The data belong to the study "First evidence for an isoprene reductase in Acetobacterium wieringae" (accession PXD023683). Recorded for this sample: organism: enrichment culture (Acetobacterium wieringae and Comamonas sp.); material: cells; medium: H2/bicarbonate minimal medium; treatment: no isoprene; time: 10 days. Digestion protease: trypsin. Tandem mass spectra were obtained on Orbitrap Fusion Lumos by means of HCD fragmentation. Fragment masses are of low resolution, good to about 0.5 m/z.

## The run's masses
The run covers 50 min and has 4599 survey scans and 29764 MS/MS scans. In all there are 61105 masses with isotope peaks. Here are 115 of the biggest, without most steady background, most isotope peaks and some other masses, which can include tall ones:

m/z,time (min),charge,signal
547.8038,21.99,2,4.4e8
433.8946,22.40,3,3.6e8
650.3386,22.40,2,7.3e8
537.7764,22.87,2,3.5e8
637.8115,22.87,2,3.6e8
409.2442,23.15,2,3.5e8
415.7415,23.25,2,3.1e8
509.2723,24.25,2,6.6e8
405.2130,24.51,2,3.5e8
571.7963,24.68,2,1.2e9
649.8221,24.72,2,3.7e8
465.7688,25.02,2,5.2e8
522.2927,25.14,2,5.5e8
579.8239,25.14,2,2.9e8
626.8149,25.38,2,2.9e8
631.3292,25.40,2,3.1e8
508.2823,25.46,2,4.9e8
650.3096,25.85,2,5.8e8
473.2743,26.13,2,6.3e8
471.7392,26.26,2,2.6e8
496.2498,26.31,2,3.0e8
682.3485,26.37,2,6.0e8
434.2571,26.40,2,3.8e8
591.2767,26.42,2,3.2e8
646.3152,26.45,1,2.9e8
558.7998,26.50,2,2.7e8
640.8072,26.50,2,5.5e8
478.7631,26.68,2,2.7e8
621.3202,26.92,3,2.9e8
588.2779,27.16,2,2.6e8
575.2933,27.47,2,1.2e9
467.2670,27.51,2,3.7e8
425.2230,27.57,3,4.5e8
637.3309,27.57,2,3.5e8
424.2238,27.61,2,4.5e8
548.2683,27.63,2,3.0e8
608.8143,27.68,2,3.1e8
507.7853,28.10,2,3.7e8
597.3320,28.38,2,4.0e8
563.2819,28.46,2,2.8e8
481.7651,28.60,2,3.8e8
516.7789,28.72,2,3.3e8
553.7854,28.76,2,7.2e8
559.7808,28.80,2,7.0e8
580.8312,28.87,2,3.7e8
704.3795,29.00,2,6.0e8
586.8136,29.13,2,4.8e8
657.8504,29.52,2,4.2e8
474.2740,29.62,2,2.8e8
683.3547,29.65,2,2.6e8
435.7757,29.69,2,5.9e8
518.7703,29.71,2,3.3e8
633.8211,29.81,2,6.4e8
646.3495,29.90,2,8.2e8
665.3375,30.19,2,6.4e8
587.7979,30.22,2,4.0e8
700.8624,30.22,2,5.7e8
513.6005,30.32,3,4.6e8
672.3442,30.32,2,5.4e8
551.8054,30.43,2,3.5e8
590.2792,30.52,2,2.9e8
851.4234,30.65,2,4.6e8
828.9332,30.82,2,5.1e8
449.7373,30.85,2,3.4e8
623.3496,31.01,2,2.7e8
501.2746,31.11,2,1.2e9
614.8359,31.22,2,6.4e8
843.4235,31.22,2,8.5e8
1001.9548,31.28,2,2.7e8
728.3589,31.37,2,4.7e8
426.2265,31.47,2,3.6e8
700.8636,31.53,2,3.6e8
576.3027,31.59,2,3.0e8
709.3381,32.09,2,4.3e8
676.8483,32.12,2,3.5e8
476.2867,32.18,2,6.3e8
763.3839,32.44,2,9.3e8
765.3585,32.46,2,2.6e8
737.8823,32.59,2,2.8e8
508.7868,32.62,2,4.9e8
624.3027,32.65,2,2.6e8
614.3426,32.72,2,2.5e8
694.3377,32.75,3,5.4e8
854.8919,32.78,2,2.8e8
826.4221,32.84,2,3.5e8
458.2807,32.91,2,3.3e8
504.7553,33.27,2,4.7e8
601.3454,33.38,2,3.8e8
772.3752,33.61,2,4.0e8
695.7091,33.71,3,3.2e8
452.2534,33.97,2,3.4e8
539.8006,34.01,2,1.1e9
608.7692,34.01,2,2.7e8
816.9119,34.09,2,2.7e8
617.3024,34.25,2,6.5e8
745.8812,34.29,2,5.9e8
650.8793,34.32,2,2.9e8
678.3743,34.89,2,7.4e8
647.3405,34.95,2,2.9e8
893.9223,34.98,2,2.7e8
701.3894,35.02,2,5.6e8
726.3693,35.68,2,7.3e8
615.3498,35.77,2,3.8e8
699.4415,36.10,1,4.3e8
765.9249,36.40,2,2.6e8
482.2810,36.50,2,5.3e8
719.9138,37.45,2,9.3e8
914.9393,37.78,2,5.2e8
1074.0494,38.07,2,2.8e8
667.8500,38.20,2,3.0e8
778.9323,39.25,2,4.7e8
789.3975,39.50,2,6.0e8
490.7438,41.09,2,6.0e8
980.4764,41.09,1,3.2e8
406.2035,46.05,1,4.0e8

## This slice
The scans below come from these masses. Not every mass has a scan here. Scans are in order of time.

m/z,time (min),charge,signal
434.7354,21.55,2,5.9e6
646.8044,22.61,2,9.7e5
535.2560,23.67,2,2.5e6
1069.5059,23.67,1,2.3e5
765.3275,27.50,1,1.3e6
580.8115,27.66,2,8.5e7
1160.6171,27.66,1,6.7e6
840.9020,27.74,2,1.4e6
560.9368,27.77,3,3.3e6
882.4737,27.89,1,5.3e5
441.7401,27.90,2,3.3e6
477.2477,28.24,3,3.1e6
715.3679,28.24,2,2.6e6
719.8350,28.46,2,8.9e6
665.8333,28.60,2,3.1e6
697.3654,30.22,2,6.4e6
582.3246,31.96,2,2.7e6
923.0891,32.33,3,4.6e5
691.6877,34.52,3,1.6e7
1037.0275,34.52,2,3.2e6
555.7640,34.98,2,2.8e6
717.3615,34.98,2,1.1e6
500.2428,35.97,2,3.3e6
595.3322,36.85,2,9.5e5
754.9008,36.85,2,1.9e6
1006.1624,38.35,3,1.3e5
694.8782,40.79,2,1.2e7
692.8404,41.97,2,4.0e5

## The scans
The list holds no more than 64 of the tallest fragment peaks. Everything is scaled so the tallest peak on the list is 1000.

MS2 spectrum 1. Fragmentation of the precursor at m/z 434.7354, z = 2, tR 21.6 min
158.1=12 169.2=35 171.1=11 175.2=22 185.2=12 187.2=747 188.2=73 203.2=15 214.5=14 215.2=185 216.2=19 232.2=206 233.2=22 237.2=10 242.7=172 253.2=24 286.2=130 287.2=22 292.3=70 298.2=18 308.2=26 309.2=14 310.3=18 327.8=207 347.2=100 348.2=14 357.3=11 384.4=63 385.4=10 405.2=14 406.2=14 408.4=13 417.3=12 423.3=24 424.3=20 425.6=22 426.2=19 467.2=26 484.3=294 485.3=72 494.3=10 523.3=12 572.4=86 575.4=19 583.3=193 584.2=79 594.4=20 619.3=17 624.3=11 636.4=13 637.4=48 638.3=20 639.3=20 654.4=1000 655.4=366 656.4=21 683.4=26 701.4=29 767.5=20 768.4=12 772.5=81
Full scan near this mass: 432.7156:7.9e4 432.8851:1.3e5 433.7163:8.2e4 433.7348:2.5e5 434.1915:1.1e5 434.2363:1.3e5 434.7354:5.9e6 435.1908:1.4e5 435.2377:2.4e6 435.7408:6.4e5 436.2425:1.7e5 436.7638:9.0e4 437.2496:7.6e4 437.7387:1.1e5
Proposed sequence: TIAVHDGR (99%)
Explained peaks:
175.2: y1 +R
232.2: y2 +G
347.2: y3 +D
484.3: y4 +H
242.7: y4²⁺
583.3: y5 +V
292.3: y5²⁺
654.4: y6 +A
327.8: y6²⁺
767.5: y7 +I
384.4: y7²⁺
215.2: b2 +TI
286.2: b3 +A
467.2: y4-NH3
187.2: a2
485.3: y4 M+1
584.2: y5 M+1
655.4: y6 M+1
768.4: y7 M+1

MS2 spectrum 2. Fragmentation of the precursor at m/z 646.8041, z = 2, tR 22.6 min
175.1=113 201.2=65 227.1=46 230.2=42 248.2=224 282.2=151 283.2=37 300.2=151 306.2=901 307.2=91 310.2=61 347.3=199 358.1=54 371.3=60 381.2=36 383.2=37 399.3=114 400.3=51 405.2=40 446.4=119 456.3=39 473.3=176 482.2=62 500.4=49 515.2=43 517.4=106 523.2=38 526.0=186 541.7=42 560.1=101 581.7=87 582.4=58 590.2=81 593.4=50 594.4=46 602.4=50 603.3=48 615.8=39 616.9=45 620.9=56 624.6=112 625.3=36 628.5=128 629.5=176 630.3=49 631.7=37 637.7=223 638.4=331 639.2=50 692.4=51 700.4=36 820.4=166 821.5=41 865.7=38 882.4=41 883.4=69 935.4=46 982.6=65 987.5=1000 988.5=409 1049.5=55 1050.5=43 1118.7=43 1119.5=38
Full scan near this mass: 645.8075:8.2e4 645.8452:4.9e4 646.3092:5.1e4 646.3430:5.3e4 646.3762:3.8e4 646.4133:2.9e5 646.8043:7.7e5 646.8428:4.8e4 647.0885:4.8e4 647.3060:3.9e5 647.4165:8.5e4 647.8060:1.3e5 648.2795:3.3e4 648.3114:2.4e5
Proposed sequence: SRNDQVATDMR (99%)
Explained peaks:
175.1: y1 +R
306.2: y2 +M
593.4: y5 +ATD
692.4: y6 +V
820.4: y7 +Q
935.4: y8 +D
1049.5: y9 +N
358.1: b3 +SRN
473.3: b4 +D
700.4: b6 +QV
987.5: b9 +ATD
227.1: b2-NH3
456.3: b4-NH3
637.7: parent-H2O²⁺
821.5: y7 M+1
988.5: b9 M+1
1050.5: y9 M+1

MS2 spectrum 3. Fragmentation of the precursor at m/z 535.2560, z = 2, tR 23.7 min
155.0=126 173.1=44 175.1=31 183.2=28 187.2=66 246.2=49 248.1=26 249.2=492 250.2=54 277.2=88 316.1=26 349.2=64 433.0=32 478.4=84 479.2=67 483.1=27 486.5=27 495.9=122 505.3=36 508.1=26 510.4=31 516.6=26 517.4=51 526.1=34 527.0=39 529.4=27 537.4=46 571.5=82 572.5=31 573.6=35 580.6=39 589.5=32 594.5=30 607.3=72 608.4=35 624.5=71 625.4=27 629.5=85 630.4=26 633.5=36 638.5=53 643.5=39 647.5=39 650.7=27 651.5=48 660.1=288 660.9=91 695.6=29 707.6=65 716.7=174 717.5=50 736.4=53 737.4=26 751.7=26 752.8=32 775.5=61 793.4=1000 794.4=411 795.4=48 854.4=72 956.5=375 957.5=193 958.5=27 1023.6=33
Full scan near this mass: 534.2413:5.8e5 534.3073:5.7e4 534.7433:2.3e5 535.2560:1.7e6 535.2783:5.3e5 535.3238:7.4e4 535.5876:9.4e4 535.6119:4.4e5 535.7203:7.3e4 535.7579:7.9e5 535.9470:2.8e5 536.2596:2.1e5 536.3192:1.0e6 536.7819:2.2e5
Proposed sequence: LYGEEETTK (99%)
Explained peaks:
248.1: y2 +TK
349.2: y3 +T
478.4: y4 +E
607.3: y5 +E
736.4: y6 +E
793.4: y7 +G
956.5: y8 +Y
277.2: b2 +LY
775.5: y7-H2O
316.1: b3-H2O
249.2: a2
608.4: y5 M+1
737.4: y6 M+1
794.4: y7 M+1
957.5: y8 M+1

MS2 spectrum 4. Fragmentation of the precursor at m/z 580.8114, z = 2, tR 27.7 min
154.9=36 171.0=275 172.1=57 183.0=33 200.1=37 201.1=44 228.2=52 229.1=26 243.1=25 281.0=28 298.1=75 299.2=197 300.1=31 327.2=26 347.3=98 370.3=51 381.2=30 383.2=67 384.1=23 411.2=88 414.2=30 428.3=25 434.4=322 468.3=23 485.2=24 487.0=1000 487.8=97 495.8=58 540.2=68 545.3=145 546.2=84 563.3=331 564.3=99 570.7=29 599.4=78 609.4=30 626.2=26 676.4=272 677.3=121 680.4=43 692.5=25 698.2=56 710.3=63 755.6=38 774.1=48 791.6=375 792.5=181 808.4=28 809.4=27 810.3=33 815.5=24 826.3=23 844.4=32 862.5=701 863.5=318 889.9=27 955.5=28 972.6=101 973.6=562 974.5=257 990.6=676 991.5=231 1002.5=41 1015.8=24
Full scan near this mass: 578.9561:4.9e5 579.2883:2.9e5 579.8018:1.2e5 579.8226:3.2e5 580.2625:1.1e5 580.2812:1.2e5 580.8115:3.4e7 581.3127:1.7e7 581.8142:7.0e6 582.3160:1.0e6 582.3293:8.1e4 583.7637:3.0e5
Proposed sequence: AVQADLESTVK (99%)
Explained peaks:
347.3: y3 +TVK
434.4: y4 +S
563.3: y5 +E
676.4: y6 +L
791.6: y7 +D
862.5: y8 +A
990.6: y9 +Q
171.0: b2 +AV
299.2: b3 +Q
370.3: b4 +A
485.2: b5 +D
228.2: y2-H2O
844.4: y8-H2O
972.6: y9-H2O
973.6: y9-NH3
487.0: y9-H2O²⁺
468.3: b5-NH3
710.3: b7-NH3
545.3: y5-H2O or y10²⁺
564.3: y5 M+1
677.3: y6 M+1
792.5: y7 M+1
863.5: y8 M+1
974.5: y9-NH3 M+1
991.5: y9 M+1

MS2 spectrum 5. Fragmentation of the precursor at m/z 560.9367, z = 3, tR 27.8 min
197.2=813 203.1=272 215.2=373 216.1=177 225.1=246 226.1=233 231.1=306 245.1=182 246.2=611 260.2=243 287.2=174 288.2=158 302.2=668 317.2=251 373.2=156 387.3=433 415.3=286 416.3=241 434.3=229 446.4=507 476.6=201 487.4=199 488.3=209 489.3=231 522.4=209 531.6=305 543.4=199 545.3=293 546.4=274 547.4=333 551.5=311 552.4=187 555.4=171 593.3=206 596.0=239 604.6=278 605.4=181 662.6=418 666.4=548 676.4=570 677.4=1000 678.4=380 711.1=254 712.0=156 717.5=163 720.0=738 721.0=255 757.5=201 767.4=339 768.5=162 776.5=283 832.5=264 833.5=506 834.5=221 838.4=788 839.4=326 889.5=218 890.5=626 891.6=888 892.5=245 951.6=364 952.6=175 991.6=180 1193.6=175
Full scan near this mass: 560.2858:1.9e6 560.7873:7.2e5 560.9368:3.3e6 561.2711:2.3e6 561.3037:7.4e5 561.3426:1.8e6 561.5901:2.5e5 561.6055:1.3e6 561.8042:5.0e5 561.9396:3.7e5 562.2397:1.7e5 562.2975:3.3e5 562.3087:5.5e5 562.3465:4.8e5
Proposed sequence: ELDDEQIAYDKDVK (99%)
Explained peaks:
246.2: y2 +VK
489.3: y4 +KD
767.4: y6 +YD
838.4: y7 +A
951.6: y8 +I
476.6: y8²⁺
662.6: y11²⁺ +DEQ
720.0: y12²⁺ +D
776.5: y13²⁺ +L
225.1: b2-H2O
215.2: a2
604.6: y5 or y10²⁺
768.5: y6 M+1
839.4: y7 M+1
952.6: y8 M+1

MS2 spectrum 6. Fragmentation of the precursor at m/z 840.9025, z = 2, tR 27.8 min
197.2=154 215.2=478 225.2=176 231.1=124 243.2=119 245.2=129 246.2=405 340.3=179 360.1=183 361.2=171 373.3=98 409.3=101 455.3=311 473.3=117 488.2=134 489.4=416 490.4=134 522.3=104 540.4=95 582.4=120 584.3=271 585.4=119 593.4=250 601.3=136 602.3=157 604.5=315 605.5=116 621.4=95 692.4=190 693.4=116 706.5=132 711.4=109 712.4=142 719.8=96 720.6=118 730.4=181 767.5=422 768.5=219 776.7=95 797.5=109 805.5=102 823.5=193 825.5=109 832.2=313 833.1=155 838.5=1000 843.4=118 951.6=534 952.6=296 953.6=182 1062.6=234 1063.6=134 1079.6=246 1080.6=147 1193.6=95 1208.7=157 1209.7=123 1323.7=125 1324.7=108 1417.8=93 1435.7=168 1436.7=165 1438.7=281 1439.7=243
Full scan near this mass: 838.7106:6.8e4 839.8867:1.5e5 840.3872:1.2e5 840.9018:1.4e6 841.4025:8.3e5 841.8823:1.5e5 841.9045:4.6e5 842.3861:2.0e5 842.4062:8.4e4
Same neutral mass as scan 5, in a different charge state and at about the same time. Shared peaks include that scan's y2, y4, y6, y7, y8 and y13²⁺.
Proposed sequence: ELDDEQIAYDKDVK (99%)
Explained peaks:
246.2: y2 +VK
489.4: y4 +KD
604.5: y5 +D
767.5: y6 +Y
838.5: y7 +A
951.6: y8 +I
1079.6: y9 +Q
540.4: y9²⁺
1208.7: y10 +E
1323.7: y11 +D
1438.7: y12 +D
776.7: y13²⁺ +L
243.2: b2 +EL
473.3: b4 +DD
602.3: b5 +E
730.4: b6 +Q
843.4: b7 +I
1435.7: b12
1062.6: y9-NH3
225.2: b2-H2O
340.3: b3-H2O
455.3: b4-H2O
584.3: b5-H2O
712.4: b6-H2O
825.5: b7-H2O
1417.8: b12-H2O
215.2: a2
832.2: parent-H2O²⁺
490.4: y4 M+1
585.4: b5-H2O M+1
605.5: y5 M+1
768.5: y6 M+1
952.6: y8 M+1
1063.6: y9-NH3 M+1
1080.6: y9 M+1
1209.7: y10 M+1
1324.7: y11 M+1
1436.7: b12 M+1
1439.7: y12 M+1

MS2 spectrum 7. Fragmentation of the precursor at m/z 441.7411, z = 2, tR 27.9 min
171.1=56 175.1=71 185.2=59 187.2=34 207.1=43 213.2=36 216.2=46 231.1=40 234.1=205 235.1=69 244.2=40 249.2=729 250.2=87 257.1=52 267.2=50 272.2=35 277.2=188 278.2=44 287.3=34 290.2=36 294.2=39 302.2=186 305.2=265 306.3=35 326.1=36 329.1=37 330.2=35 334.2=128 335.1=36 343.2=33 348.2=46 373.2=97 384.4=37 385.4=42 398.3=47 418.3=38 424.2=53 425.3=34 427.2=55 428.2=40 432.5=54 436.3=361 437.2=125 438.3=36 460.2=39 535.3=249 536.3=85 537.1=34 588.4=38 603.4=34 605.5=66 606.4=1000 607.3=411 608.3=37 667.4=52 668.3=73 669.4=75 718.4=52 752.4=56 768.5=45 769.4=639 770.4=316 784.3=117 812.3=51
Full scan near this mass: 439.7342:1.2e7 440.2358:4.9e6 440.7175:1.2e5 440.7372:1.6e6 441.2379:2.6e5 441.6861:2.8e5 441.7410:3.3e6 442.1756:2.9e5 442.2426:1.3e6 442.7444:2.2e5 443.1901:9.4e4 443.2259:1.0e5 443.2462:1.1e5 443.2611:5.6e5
Proposed sequence: IYAVMASK (98%)
Explained peaks:
234.1: y2 +SK
305.2: y3 +A
436.3: y4 +M
535.3: y5 +V
606.4: y6 +A
769.4: y7 +Y
277.2: b2 +IY
348.2: b3 +A
216.2: y2-H2O
418.3: y4-H2O
588.4: y6-H2O
752.4: y7-NH3
718.4: b7-H2O
249.2: a2
437.2: y4 M+1
536.3: y5 M+1
607.3: y6 M+1
770.4: y7 M+1

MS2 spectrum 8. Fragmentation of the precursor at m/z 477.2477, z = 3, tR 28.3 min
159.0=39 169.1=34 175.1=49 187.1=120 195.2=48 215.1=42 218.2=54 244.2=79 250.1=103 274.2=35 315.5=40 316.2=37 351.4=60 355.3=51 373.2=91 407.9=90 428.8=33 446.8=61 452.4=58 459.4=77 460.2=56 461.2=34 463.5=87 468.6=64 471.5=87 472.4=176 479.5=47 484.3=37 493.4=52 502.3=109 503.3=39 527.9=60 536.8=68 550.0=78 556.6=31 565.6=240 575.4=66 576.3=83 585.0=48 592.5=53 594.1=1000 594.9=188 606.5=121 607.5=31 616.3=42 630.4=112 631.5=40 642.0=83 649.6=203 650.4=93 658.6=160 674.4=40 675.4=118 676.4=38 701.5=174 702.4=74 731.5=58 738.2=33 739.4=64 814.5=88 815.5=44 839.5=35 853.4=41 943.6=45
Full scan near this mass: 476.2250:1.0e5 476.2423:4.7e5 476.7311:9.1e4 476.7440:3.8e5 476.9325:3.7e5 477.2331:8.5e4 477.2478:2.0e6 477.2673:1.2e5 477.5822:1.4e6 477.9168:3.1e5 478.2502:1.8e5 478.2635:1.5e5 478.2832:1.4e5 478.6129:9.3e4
Proposed sequence: GGEGGEELAKEVVR (99%)
Explained peaks:
175.1: y1 +R
274.2: y2 +V
373.2: y3 +V
187.1: y3²⁺
502.3: y4 +E
630.4: y5 +K
701.5: y6 +A
814.5: y7 +L
407.9: y7²⁺
943.6: y8 +E
472.4: y8²⁺
536.8: y9²⁺ +E
565.6: y10²⁺ +G
594.1: y11²⁺ +G
658.6: y12²⁺ +E
244.2: b3 +GGE
616.3: b7
355.3: y3-H2O
484.3: y4-H2O
463.5: y8-H2O²⁺
649.6: y12-H2O²⁺
471.5: parent-H2O³⁺
503.3: y4 M+1
631.5: y5 M+1
702.4: y6 M+1
815.5: y7 M+1

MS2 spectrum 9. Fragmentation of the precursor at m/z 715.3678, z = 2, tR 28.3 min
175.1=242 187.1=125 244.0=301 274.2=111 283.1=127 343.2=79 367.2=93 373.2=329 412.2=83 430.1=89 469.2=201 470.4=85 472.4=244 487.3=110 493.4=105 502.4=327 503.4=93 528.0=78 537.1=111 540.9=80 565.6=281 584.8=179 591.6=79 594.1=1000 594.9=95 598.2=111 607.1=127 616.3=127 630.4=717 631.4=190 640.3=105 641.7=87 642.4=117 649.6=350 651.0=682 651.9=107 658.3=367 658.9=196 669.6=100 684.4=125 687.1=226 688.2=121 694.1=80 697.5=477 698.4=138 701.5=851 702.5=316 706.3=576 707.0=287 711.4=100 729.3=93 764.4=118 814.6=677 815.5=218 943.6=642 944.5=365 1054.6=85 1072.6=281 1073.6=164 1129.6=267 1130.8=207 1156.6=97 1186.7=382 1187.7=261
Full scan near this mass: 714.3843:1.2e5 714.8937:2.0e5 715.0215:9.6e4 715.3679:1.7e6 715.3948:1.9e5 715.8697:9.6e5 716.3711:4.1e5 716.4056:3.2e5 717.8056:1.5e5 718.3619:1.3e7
Same neutral mass as scan 8, at another charge and at about the same time. The peaks in common include that scan's y6, y7, y8, y8²⁺, y9²⁺, y10²⁺, y11²⁺ and y12²⁺.
Proposed sequence: GGEGGEELAKEVVR (99%)
Explained peaks:
175.1: y1 +R
274.2: y2 +V
373.2: y3 +V
502.4: y4 +E
630.4: y5 +K
701.5: y6 +A
814.6: y7 +L
943.6: y8 +E
472.4: y8²⁺
1072.6: y9 +E
537.1: y9²⁺
1129.6: y10 +G
565.6: y10²⁺
1186.7: y11 +G
594.1: y11²⁺
658.3: y12²⁺ +E
687.1: y13²⁺ +G
244.0: b3 +GGE
487.3: b6 +GGE
616.3: b7 +E
729.3: b8 +L
1156.6: b12
684.4: y6-NH3
1054.6: y9-H2O
528.0: y9-H2O²⁺
283.1: b4-H2O
469.2: b6-H2O
598.2: b7-H2O
706.3: parent-H2O²⁺
503.4: y4 M+1
631.4: y5 M+1
702.5: y6 M+1
815.5: y7 M+1
944.5: y8 M+1
1073.6: y9 M+1
1130.8: y10 M+1
1187.7: y11 M+1

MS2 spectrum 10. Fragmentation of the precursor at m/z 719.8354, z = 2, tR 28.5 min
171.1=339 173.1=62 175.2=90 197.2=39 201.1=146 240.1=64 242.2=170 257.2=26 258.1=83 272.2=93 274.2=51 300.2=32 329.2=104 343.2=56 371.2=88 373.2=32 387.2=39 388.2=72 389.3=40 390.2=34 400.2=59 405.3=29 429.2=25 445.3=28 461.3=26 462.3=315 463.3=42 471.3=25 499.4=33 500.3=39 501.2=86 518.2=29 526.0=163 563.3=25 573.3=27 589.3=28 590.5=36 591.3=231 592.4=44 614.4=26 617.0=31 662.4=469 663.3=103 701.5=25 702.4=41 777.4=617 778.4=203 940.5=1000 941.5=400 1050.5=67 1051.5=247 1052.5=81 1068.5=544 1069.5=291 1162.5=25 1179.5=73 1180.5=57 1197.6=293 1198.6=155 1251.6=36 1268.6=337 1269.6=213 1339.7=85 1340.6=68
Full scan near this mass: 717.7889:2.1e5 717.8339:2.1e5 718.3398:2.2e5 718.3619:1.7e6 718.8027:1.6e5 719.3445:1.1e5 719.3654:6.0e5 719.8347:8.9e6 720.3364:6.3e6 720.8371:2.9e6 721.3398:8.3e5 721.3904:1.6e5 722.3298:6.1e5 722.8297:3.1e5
Proposed sequence: VAAEQYDAEGMVR (99%)
Explained peaks:
175.2: y1 +R
274.2: y2 +V
405.3: y3 +M
462.3: y4 +G
591.3: y5 +E
662.4: y6 +A
777.4: y7 +D
940.5: y8 +Y
1068.5: y9 +Q
1197.6: y10 +E
1268.6: y11 +A
1339.7: y12 +A
171.1: b2 +VA
242.2: b3 +A
371.2: b4 +E
499.4: b5 +Q
257.2: y2-NH3
388.2: y3-NH3
445.3: y4-NH3
573.3: y5-H2O
1050.5: y9-H2O
1051.5: y9-NH3
526.0: y9-H2O²⁺
1179.5: y10-H2O
1251.6: y11-NH3
343.2: a4
471.3: a5
463.3: y4 M+1
592.4: y5 M+1
663.3: y6 M+1
778.4: y7 M+1
941.5: y8 M+1
1052.5: y9-NH3 M+1
1069.5: y9 M+1
1198.6: y10 M+1
1269.6: y11 M+1
1340.6: y12 M+1

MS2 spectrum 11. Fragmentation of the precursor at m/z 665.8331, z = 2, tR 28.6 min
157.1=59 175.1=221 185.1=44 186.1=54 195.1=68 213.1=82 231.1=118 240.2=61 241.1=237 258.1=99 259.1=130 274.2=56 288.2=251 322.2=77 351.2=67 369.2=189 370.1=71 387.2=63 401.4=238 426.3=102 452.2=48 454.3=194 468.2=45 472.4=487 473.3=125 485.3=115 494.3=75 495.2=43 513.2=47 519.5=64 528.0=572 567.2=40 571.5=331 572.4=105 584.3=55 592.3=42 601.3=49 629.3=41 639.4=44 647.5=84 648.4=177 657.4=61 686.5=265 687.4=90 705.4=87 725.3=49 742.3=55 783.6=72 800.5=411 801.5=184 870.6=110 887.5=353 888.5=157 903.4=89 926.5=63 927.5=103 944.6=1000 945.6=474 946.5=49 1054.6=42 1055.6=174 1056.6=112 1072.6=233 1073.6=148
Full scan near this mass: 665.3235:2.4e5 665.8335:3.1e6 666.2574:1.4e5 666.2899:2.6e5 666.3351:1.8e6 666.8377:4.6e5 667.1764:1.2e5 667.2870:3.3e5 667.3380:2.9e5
Proposed sequence: EEQGSNDVAIIR (99%)
Explained peaks:
175.1: y1 +R
288.2: y2 +I
401.4: y3 +I
472.4: y4 +A
571.5: y5 +V
686.5: y6 +D
800.5: y7 +N
887.5: y8 +S
944.6: y9 +G
1072.6: y10 +Q
601.3: y11²⁺ +E
259.1: b2 +EE
387.2: b3 +Q
157.1: y1-H2O
454.3: y4-H2O
870.6: y8-NH3
926.5: y9-H2O
927.5: y9-NH3
1054.6: y10-H2O
1055.6: y10-NH3
528.0: y10-H2O²⁺
241.1: b2-H2O
369.2: b3-H2O
426.3: b4-H2O
513.2: b5-H2O
742.3: b7-H2O
231.1: a2
473.3: y4 M+1
572.4: y5 M+1
687.4: y6 M+1
801.5: y7 M+1
888.5: y8 M+1
945.6: y9 M+1
1056.6: y10-NH3 M+1
1073.6: y10 M+1

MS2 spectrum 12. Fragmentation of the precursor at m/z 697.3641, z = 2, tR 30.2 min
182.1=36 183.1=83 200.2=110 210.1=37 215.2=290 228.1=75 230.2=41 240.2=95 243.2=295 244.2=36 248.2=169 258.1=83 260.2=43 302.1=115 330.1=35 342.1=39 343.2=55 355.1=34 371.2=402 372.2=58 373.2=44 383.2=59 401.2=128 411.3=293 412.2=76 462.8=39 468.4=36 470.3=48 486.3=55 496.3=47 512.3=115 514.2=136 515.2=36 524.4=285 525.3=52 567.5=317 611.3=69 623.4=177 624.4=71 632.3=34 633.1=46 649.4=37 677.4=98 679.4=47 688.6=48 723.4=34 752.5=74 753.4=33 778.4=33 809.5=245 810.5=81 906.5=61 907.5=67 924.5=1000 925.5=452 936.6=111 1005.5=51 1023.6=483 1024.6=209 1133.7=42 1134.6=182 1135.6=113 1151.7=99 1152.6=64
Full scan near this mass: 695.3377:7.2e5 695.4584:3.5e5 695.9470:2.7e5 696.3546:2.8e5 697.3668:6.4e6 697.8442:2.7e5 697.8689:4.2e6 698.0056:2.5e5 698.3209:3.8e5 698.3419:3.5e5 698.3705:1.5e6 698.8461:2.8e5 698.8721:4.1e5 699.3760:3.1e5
Proposed sequence: no confident match

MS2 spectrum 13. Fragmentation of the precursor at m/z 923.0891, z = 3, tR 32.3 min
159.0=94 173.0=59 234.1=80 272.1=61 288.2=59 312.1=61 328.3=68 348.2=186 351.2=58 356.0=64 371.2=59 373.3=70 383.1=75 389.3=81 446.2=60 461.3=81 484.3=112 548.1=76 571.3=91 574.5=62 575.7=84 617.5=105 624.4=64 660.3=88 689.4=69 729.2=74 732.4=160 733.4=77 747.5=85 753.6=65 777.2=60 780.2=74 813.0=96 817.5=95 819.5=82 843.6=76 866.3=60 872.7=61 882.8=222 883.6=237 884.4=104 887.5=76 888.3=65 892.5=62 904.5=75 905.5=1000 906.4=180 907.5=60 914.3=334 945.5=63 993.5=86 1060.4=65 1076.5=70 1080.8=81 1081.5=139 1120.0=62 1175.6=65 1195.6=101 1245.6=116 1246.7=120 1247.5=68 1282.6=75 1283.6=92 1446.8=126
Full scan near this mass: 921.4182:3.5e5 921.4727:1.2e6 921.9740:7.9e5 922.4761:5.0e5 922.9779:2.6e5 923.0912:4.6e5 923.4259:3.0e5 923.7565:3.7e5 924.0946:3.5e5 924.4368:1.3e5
Proposed sequence: TADTISASGGSSTWYSDSSSSGTIINSK (99%)
Explained peaks:
234.1: y2 +SK
348.2: y3 +N
461.3: y4 +I
574.5: y5 +I
732.4: y7 +GT
819.5: y8 +S
993.5: y10 +SS
1080.8: y11 +S
1195.6: y12 +D
1282.6: y13 +S
173.0: b2 +TA
288.2: b3 +D
389.3: b4 +T
660.3: b7 +ISA
747.5: b8 +S
371.2: b4-H2O
484.3: b5-H2O
571.3: b6-H2O
159.0: immonium W
733.4: y7 M+1

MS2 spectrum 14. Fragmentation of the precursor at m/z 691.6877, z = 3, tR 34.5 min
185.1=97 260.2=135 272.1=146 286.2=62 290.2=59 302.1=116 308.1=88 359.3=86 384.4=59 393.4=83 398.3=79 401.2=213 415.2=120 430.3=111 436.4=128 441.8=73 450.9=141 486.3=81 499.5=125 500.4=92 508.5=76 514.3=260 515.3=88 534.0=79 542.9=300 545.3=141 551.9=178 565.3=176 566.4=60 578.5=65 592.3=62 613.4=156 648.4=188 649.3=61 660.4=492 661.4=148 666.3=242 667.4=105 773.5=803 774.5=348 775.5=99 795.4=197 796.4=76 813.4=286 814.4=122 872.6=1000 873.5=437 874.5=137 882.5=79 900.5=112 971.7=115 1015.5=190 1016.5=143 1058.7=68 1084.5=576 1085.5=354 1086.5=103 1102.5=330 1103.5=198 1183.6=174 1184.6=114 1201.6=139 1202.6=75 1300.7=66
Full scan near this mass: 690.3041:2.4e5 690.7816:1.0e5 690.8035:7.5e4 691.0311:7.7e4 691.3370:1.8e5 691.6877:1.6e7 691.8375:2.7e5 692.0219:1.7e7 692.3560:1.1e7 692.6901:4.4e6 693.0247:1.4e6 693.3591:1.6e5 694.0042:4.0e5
Proposed sequence: AVHGAETFSDSVVIDDAVIK (99%)
Explained peaks:
260.2: y2 +IK
359.3: y3 +V
430.3: y4 +A
545.3: y5 +D
660.4: y6 +D
773.5: y7 +I
872.6: y8 +V
971.7: y9 +V
486.3: y9²⁺
1058.7: y10 +S
308.1: b3 +AVH
565.3: b6 +GAE
666.3: b7 +T
813.4: b8 +F
900.5: b9 +S
450.9: b9²⁺
1015.5: b10 +D
508.5: b10²⁺
1102.5: b11 +S
551.9: b11²⁺
1201.6: b12 +V
1300.7: b13 +V
578.5: y11-H2O²⁺
290.2: b3-H2O
648.4: b7-H2O
795.4: b8-H2O
882.5: b9-H2O
499.5: b10-H2O²⁺
1084.5: b11-H2O
542.9: b11-H2O²⁺
1183.6: b12-H2O
592.3: b12-H2O²⁺
566.4: b6 M+1
649.3: b7-H2O M+1
661.4: y6 M+1
667.4: b7 M+1
774.5: y7 M+1
796.4: b8-H2O M+1
814.4: b8 M+1
873.5: y8 M+1
1016.5: b10 M+1
1085.5: b11-H2O M+1
1103.5: b11 M+1
1184.6: b12-H2O M+1
1202.6: b12 M+1

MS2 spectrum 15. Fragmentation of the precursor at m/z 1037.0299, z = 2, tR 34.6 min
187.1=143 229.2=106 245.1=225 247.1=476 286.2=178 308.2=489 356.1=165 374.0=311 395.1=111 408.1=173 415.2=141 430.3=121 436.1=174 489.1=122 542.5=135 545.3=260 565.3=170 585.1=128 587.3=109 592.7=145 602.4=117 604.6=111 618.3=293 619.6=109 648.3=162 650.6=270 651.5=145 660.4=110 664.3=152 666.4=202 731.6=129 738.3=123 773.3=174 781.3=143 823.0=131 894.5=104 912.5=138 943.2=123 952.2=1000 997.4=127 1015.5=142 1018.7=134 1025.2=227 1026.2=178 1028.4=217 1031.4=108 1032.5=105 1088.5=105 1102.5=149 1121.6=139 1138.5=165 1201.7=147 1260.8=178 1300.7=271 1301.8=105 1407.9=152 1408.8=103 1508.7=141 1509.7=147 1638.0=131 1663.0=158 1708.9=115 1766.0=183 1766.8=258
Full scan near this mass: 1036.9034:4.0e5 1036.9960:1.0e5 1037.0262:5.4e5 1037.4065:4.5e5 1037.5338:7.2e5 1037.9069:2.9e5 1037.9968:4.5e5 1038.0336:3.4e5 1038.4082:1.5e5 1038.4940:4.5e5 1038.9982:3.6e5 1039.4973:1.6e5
Same neutral mass as scan 14, in a different charge state and at about the same time. The peaks in common include scan 14's b10, b11, b12, b13, y4, y5, y6 and y7.
Proposed sequence: AVHGAETFSDSVVIDDAVIK (99%)
Explained peaks:
430.3: y4
545.3: y5 +D
660.4: y6 +D
773.3: y7 +I
587.3: y11²⁺
1260.8: y12 +S
1407.9: y13 +F
1508.7: y14 +T
1638.0: y15 +E
1708.9: y16 +A
1766.0: y17 +G
952.2: y18²⁺ +H
308.2: b3 +AVH
436.1: b5 +GA
565.3: b6 +E
666.4: b7 +T
1015.5: b10 +FSD
1102.5: b11 +S
1201.7: b12 +V
1300.7: b13 +V
648.3: b7-H2O
997.4: b10-H2O
408.1: a5
1028.4: parent-H2O²⁺
1301.8: b13 M+1
1408.8: y13 M+1
1509.7: y14 M+1

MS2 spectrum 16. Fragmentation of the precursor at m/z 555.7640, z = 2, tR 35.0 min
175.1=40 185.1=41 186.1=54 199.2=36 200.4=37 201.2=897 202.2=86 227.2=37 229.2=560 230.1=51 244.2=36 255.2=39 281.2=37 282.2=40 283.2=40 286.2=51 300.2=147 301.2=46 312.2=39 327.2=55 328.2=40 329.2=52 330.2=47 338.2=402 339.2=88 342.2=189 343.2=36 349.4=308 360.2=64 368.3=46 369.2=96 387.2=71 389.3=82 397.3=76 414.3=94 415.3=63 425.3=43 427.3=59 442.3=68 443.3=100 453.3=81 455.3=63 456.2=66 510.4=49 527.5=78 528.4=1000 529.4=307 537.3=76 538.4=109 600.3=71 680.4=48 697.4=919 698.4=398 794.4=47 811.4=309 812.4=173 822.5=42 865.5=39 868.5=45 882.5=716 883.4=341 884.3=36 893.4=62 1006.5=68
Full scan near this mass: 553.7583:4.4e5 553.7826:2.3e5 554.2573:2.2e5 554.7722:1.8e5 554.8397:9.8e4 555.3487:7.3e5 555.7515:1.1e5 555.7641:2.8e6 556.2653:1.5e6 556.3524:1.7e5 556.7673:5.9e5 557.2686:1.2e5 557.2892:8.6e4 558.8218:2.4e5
Proposed sequence: DIANPFDYR (99%)
Explained peaks:
175.1: y1 +R
338.2: y2 +Y
453.3: y3 +D
600.3: y4 +F
697.4: y5 +P
349.4: y5²⁺
811.4: y6 +N
882.5: y7 +A
229.2: b2 +DI
300.2: b3 +A
414.3: b4 +N
680.4: y5-NH3
794.4: y6-NH3
865.5: y7-NH3
282.2: b3-H2O
201.2: a2
698.4: y5 M+1
812.4: y6 M+1
883.4: y7 M+1

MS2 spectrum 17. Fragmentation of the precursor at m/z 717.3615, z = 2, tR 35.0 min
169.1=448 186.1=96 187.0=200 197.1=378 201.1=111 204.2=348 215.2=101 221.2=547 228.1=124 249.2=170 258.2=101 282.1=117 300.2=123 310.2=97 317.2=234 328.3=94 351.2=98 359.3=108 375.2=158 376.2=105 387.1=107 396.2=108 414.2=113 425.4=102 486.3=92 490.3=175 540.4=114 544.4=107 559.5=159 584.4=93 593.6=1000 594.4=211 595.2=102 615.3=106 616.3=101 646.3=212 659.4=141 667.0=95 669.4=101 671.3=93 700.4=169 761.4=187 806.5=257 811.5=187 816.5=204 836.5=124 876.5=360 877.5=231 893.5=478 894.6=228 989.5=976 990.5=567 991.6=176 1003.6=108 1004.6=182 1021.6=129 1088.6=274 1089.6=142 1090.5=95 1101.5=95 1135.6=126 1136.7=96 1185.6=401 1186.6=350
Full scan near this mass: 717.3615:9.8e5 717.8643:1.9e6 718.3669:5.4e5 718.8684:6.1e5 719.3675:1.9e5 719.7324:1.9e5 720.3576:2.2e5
Proposed sequence: TFPVLDDGVDVEK (99%)
Explained peaks:
375.2: y3 +VEK
490.3: y4 +D
646.3: y6 +GV
761.4: y7 +D
876.5: y8 +D
989.5: y9 +L
1088.6: y10 +V
1185.6: y11 +P
593.6: y11²⁺
667.0: y12²⁺ +F
249.2: b2 +TF
258.2: y2-H2O
540.4: b5-H2O
221.2: a2
877.5: y8 M+1
990.5: y9 M+1
1089.6: y10 M+1
1186.6: y11 M+1

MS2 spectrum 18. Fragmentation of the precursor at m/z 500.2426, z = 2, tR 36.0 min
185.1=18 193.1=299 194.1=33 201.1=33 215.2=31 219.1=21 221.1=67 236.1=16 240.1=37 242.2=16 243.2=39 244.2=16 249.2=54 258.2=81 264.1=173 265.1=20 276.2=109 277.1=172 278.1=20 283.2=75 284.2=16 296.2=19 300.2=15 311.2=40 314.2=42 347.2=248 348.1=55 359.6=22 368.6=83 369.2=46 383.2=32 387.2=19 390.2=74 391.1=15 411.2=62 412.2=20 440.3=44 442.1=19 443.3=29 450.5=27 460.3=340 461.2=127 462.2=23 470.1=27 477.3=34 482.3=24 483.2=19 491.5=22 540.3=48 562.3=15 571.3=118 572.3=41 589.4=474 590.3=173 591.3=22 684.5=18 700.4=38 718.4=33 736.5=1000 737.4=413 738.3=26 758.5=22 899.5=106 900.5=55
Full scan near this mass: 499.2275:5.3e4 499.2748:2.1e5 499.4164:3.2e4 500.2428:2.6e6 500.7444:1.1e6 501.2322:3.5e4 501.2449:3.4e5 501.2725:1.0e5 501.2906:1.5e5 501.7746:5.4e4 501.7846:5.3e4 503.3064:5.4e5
Proposed sequence: [+43.0058]-GYFEIAEK (85%)
Explained peaks:
276.2: y2 +EK
347.2: y3 +A
460.3: y4 +I
589.4: y5 +E
736.5: y6 +F
368.6: y6²⁺
899.5: y7 +Y
450.5: y7²⁺
264.1: b2 +[+43.0058]-GY
411.2: b3 +F
540.3: b4 +E
258.2: y2-H2O
443.3: y4-NH3
571.3: y5-H2O
718.4: y6-H2O
383.2: a3
412.2: b3 M+1
461.2: y4 M+1
590.3: y5 M+1
737.4: y6 M+1
900.5: y7 M+1

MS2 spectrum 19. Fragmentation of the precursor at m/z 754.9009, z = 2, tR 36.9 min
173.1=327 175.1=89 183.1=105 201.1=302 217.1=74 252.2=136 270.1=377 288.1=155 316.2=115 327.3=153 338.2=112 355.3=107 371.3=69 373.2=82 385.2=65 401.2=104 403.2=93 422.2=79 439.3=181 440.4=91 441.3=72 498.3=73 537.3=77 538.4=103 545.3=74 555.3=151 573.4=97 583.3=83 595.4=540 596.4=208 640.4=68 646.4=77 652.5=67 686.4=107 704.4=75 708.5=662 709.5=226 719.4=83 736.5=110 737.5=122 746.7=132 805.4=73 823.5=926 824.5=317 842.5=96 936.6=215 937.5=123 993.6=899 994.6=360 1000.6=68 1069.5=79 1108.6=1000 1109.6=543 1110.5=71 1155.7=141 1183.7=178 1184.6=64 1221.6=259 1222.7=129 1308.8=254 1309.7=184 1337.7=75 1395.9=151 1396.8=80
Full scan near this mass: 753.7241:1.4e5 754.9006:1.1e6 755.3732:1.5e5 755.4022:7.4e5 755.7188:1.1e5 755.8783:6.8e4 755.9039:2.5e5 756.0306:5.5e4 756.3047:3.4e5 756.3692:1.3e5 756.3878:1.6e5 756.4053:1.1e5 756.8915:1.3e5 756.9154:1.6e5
Proposed sequence: SLSLDDLLSGGYLR (85%)
Explained peaks:
175.1: y1 +R
652.5: y6
993.6: y9 +DLL
1108.6: y10 +D
555.3: y10²⁺
1308.8: y12 +SL
201.1: b2 +SL
401.2: b4 +SL
183.1: b2-H2O
498.3: b5-H2O
173.1: a2
373.2: a4
270.1: b3-H2O or y2-H2O
288.1: b3 or y2
1221.6: y11 or b12
994.6: y9 M+1
1109.6: y10 M+1
1309.7: y12 M+1

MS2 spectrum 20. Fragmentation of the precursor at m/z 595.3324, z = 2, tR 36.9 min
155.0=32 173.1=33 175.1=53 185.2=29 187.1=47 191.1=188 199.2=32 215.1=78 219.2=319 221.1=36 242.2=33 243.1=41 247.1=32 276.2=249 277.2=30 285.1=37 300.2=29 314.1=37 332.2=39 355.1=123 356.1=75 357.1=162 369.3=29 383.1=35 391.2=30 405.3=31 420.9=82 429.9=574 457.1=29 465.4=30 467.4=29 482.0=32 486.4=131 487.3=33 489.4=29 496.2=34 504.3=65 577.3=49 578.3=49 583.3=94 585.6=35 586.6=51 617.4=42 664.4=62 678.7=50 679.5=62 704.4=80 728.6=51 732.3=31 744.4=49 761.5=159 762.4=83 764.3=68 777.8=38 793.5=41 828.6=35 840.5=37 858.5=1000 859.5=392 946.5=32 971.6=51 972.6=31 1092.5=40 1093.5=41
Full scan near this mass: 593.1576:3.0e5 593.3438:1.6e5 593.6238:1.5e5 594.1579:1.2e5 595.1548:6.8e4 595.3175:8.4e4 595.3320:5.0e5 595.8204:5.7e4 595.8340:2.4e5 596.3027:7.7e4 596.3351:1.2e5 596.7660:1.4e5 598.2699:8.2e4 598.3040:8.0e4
Proposed sequence: AFLPGSLIDTR (99%)
Explained peaks:
175.1: y1 +R
276.2: y2 +T
391.2: y3 +D
504.3: y4 +I
617.4: y5 +L
704.4: y6 +S
761.5: y7 +G
858.5: y8 +P
429.9: y8²⁺
971.6: y9 +L
219.2: b2 +AF
332.2: b3 +L
840.5: y8-H2O
420.9: y8-H2O²⁺
314.1: b3-H2O
191.1: a2
486.4: y9²⁺ or b5
762.4: y7 M+1
859.5: y8 M+1
972.6: y9 M+1

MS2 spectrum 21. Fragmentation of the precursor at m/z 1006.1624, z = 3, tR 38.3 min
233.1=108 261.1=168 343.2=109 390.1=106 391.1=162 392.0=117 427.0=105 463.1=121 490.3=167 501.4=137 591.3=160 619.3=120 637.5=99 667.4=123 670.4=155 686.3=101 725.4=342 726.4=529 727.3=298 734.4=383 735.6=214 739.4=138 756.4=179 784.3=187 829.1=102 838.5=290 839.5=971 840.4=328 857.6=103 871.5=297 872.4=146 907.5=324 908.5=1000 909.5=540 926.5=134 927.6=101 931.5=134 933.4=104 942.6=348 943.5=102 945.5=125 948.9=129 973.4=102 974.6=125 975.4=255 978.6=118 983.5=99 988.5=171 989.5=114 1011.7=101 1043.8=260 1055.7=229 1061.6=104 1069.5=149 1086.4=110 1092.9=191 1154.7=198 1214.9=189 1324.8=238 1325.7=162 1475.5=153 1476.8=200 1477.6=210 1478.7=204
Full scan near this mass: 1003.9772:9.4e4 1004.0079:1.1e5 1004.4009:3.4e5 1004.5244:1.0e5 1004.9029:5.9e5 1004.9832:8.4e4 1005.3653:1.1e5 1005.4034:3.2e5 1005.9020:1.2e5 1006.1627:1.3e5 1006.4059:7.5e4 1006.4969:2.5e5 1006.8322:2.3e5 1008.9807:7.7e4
Proposed sequence: FINDVENVENEM[+15.9949]LEGIVLAHPEYVAR (99%)
Explained peaks:
637.5: y5
734.4: y6 +P
871.5: y7 +H
942.6: y8 +A
1055.7: y9 +L
1154.7: y10 +V
1324.8: y12 +GI
784.3: y14²⁺ +LE
857.6: y15²⁺ +M[+15.9949]
1043.8: y18²⁺ +ENE
1214.9: y21²⁺ +ENV
261.1: b2 +FI
490.3: b4 +ND
931.5: b8
735.6: y6 M+1
872.4: y7 M+1
943.5: y8 M+1
1325.7: y12 M+1

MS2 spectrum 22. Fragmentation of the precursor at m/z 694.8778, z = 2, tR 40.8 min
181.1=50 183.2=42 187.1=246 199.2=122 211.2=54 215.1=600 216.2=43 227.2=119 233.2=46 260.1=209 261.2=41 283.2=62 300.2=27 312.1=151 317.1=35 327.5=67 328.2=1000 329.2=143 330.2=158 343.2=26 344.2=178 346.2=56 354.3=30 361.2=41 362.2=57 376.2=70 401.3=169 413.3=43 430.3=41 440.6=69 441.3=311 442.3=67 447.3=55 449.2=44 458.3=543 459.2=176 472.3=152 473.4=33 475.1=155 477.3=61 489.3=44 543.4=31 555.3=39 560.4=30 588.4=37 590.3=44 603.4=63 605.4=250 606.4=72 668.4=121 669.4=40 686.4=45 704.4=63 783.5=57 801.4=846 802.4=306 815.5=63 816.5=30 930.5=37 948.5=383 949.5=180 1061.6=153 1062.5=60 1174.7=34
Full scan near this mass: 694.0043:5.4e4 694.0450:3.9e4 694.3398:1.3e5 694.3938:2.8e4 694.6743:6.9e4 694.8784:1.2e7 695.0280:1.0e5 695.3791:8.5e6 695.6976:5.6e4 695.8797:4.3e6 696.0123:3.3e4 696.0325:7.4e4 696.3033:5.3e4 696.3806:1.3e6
Proposed sequence: DVILFPTMKPID (99%)
Explained peaks:
344.2: y3 +PID
472.3: y4 +K
603.4: y5 +M
704.4: y6 +T
801.4: y7 +P
401.3: y7²⁺
948.5: y8 +F
475.1: y8²⁺
1061.6: y9 +L
1174.7: y10 +I
215.1: b2 +DV
328.2: b3 +I
441.3: b4 +L
588.4: b5 +F
783.5: y7-H2O
930.5: y8-H2O
668.4: b6-NH3
187.1: a2
300.2: a3
413.3: a4
560.4: a5
442.3: b4 M+1
473.4: y4 M+1
669.4: b6-NH3 M+1
802.4: y7 M+1
949.5: y8 M+1
1062.5: y9 M+1

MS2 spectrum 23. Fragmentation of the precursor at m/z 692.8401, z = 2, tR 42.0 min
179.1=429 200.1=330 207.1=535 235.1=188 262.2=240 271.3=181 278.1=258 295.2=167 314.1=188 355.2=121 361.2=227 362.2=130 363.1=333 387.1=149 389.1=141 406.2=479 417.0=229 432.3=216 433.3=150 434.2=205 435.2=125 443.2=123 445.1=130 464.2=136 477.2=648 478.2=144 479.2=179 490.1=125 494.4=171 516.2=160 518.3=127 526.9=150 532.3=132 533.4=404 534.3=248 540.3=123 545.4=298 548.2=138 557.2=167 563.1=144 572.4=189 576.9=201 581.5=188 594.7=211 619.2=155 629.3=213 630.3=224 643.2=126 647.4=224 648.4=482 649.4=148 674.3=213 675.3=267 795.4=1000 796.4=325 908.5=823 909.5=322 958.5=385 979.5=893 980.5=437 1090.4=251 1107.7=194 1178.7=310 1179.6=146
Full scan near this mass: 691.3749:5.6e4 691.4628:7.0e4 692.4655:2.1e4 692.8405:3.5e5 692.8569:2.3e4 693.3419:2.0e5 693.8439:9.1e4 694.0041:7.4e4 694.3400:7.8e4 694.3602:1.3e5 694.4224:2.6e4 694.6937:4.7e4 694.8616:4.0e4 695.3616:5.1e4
Proposed sequence: [+43.0058]-YAQALFDTAVDK (90%)
Explained peaks:
262.2: y2 +DK
361.2: y3 +V
432.3: y4 +A
533.4: y5 +T
648.4: y6 +D
795.4: y7 +F
908.5: y8 +L
979.5: y9 +A
1178.7: y11 +AQ
207.1: b1 +[+43.0058]-Y
278.1: b2 +A
406.2: b3 +Q
477.2: b4 +A
630.3: y6-H2O
389.1: b3-NH3
572.4: b5-H2O
179.1: a1
478.2: b4 M+1
649.4: y6 M+1
796.4: y7 M+1
909.5: y8 M+1
980.5: y9 M+1
1179.6: y11 M+1

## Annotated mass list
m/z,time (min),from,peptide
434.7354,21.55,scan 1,TIAVHDGR
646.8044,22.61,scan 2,SRNDQVATDMR
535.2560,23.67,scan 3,LYGEEETTK
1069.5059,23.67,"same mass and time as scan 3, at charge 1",LYGEEETTK
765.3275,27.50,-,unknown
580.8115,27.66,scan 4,AVQADLESTVK
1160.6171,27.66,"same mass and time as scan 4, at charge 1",AVQADLESTVK
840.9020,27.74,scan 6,ELDDEQIAYDKDVK
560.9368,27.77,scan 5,ELDDEQIAYDKDVK
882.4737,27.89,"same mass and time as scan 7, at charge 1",IYAVMASK
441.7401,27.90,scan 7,IYAVMASK
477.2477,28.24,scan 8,GGEGGEELAKEVVR
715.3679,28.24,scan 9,GGEGGEELAKEVVR
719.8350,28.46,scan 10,VAAEQYDAEGMVR
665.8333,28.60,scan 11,EEQGSNDVAIIR
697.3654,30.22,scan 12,unknown
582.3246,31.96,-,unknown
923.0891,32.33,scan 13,TADTISASGGSSTWYSDSSSSGTIINSK
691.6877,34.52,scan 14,AVHGAETFSDSVVIDDAVIK
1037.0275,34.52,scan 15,AVHGAETFSDSVVIDDAVIK
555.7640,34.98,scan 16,DIANPFDYR
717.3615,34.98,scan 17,TFPVLDDGVDVEK
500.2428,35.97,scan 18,[+43.0058]-GYFEIAEK
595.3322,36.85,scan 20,AFLPGSLIDTR
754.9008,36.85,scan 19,SLSLDDLLSGGYLR
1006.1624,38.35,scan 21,FINDVENVENEM[+15.9949]LEGIVLAHPEYVAR
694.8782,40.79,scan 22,DVILFPTMKPID
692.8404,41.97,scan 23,[+43.0058]-YAQALFDTAVDK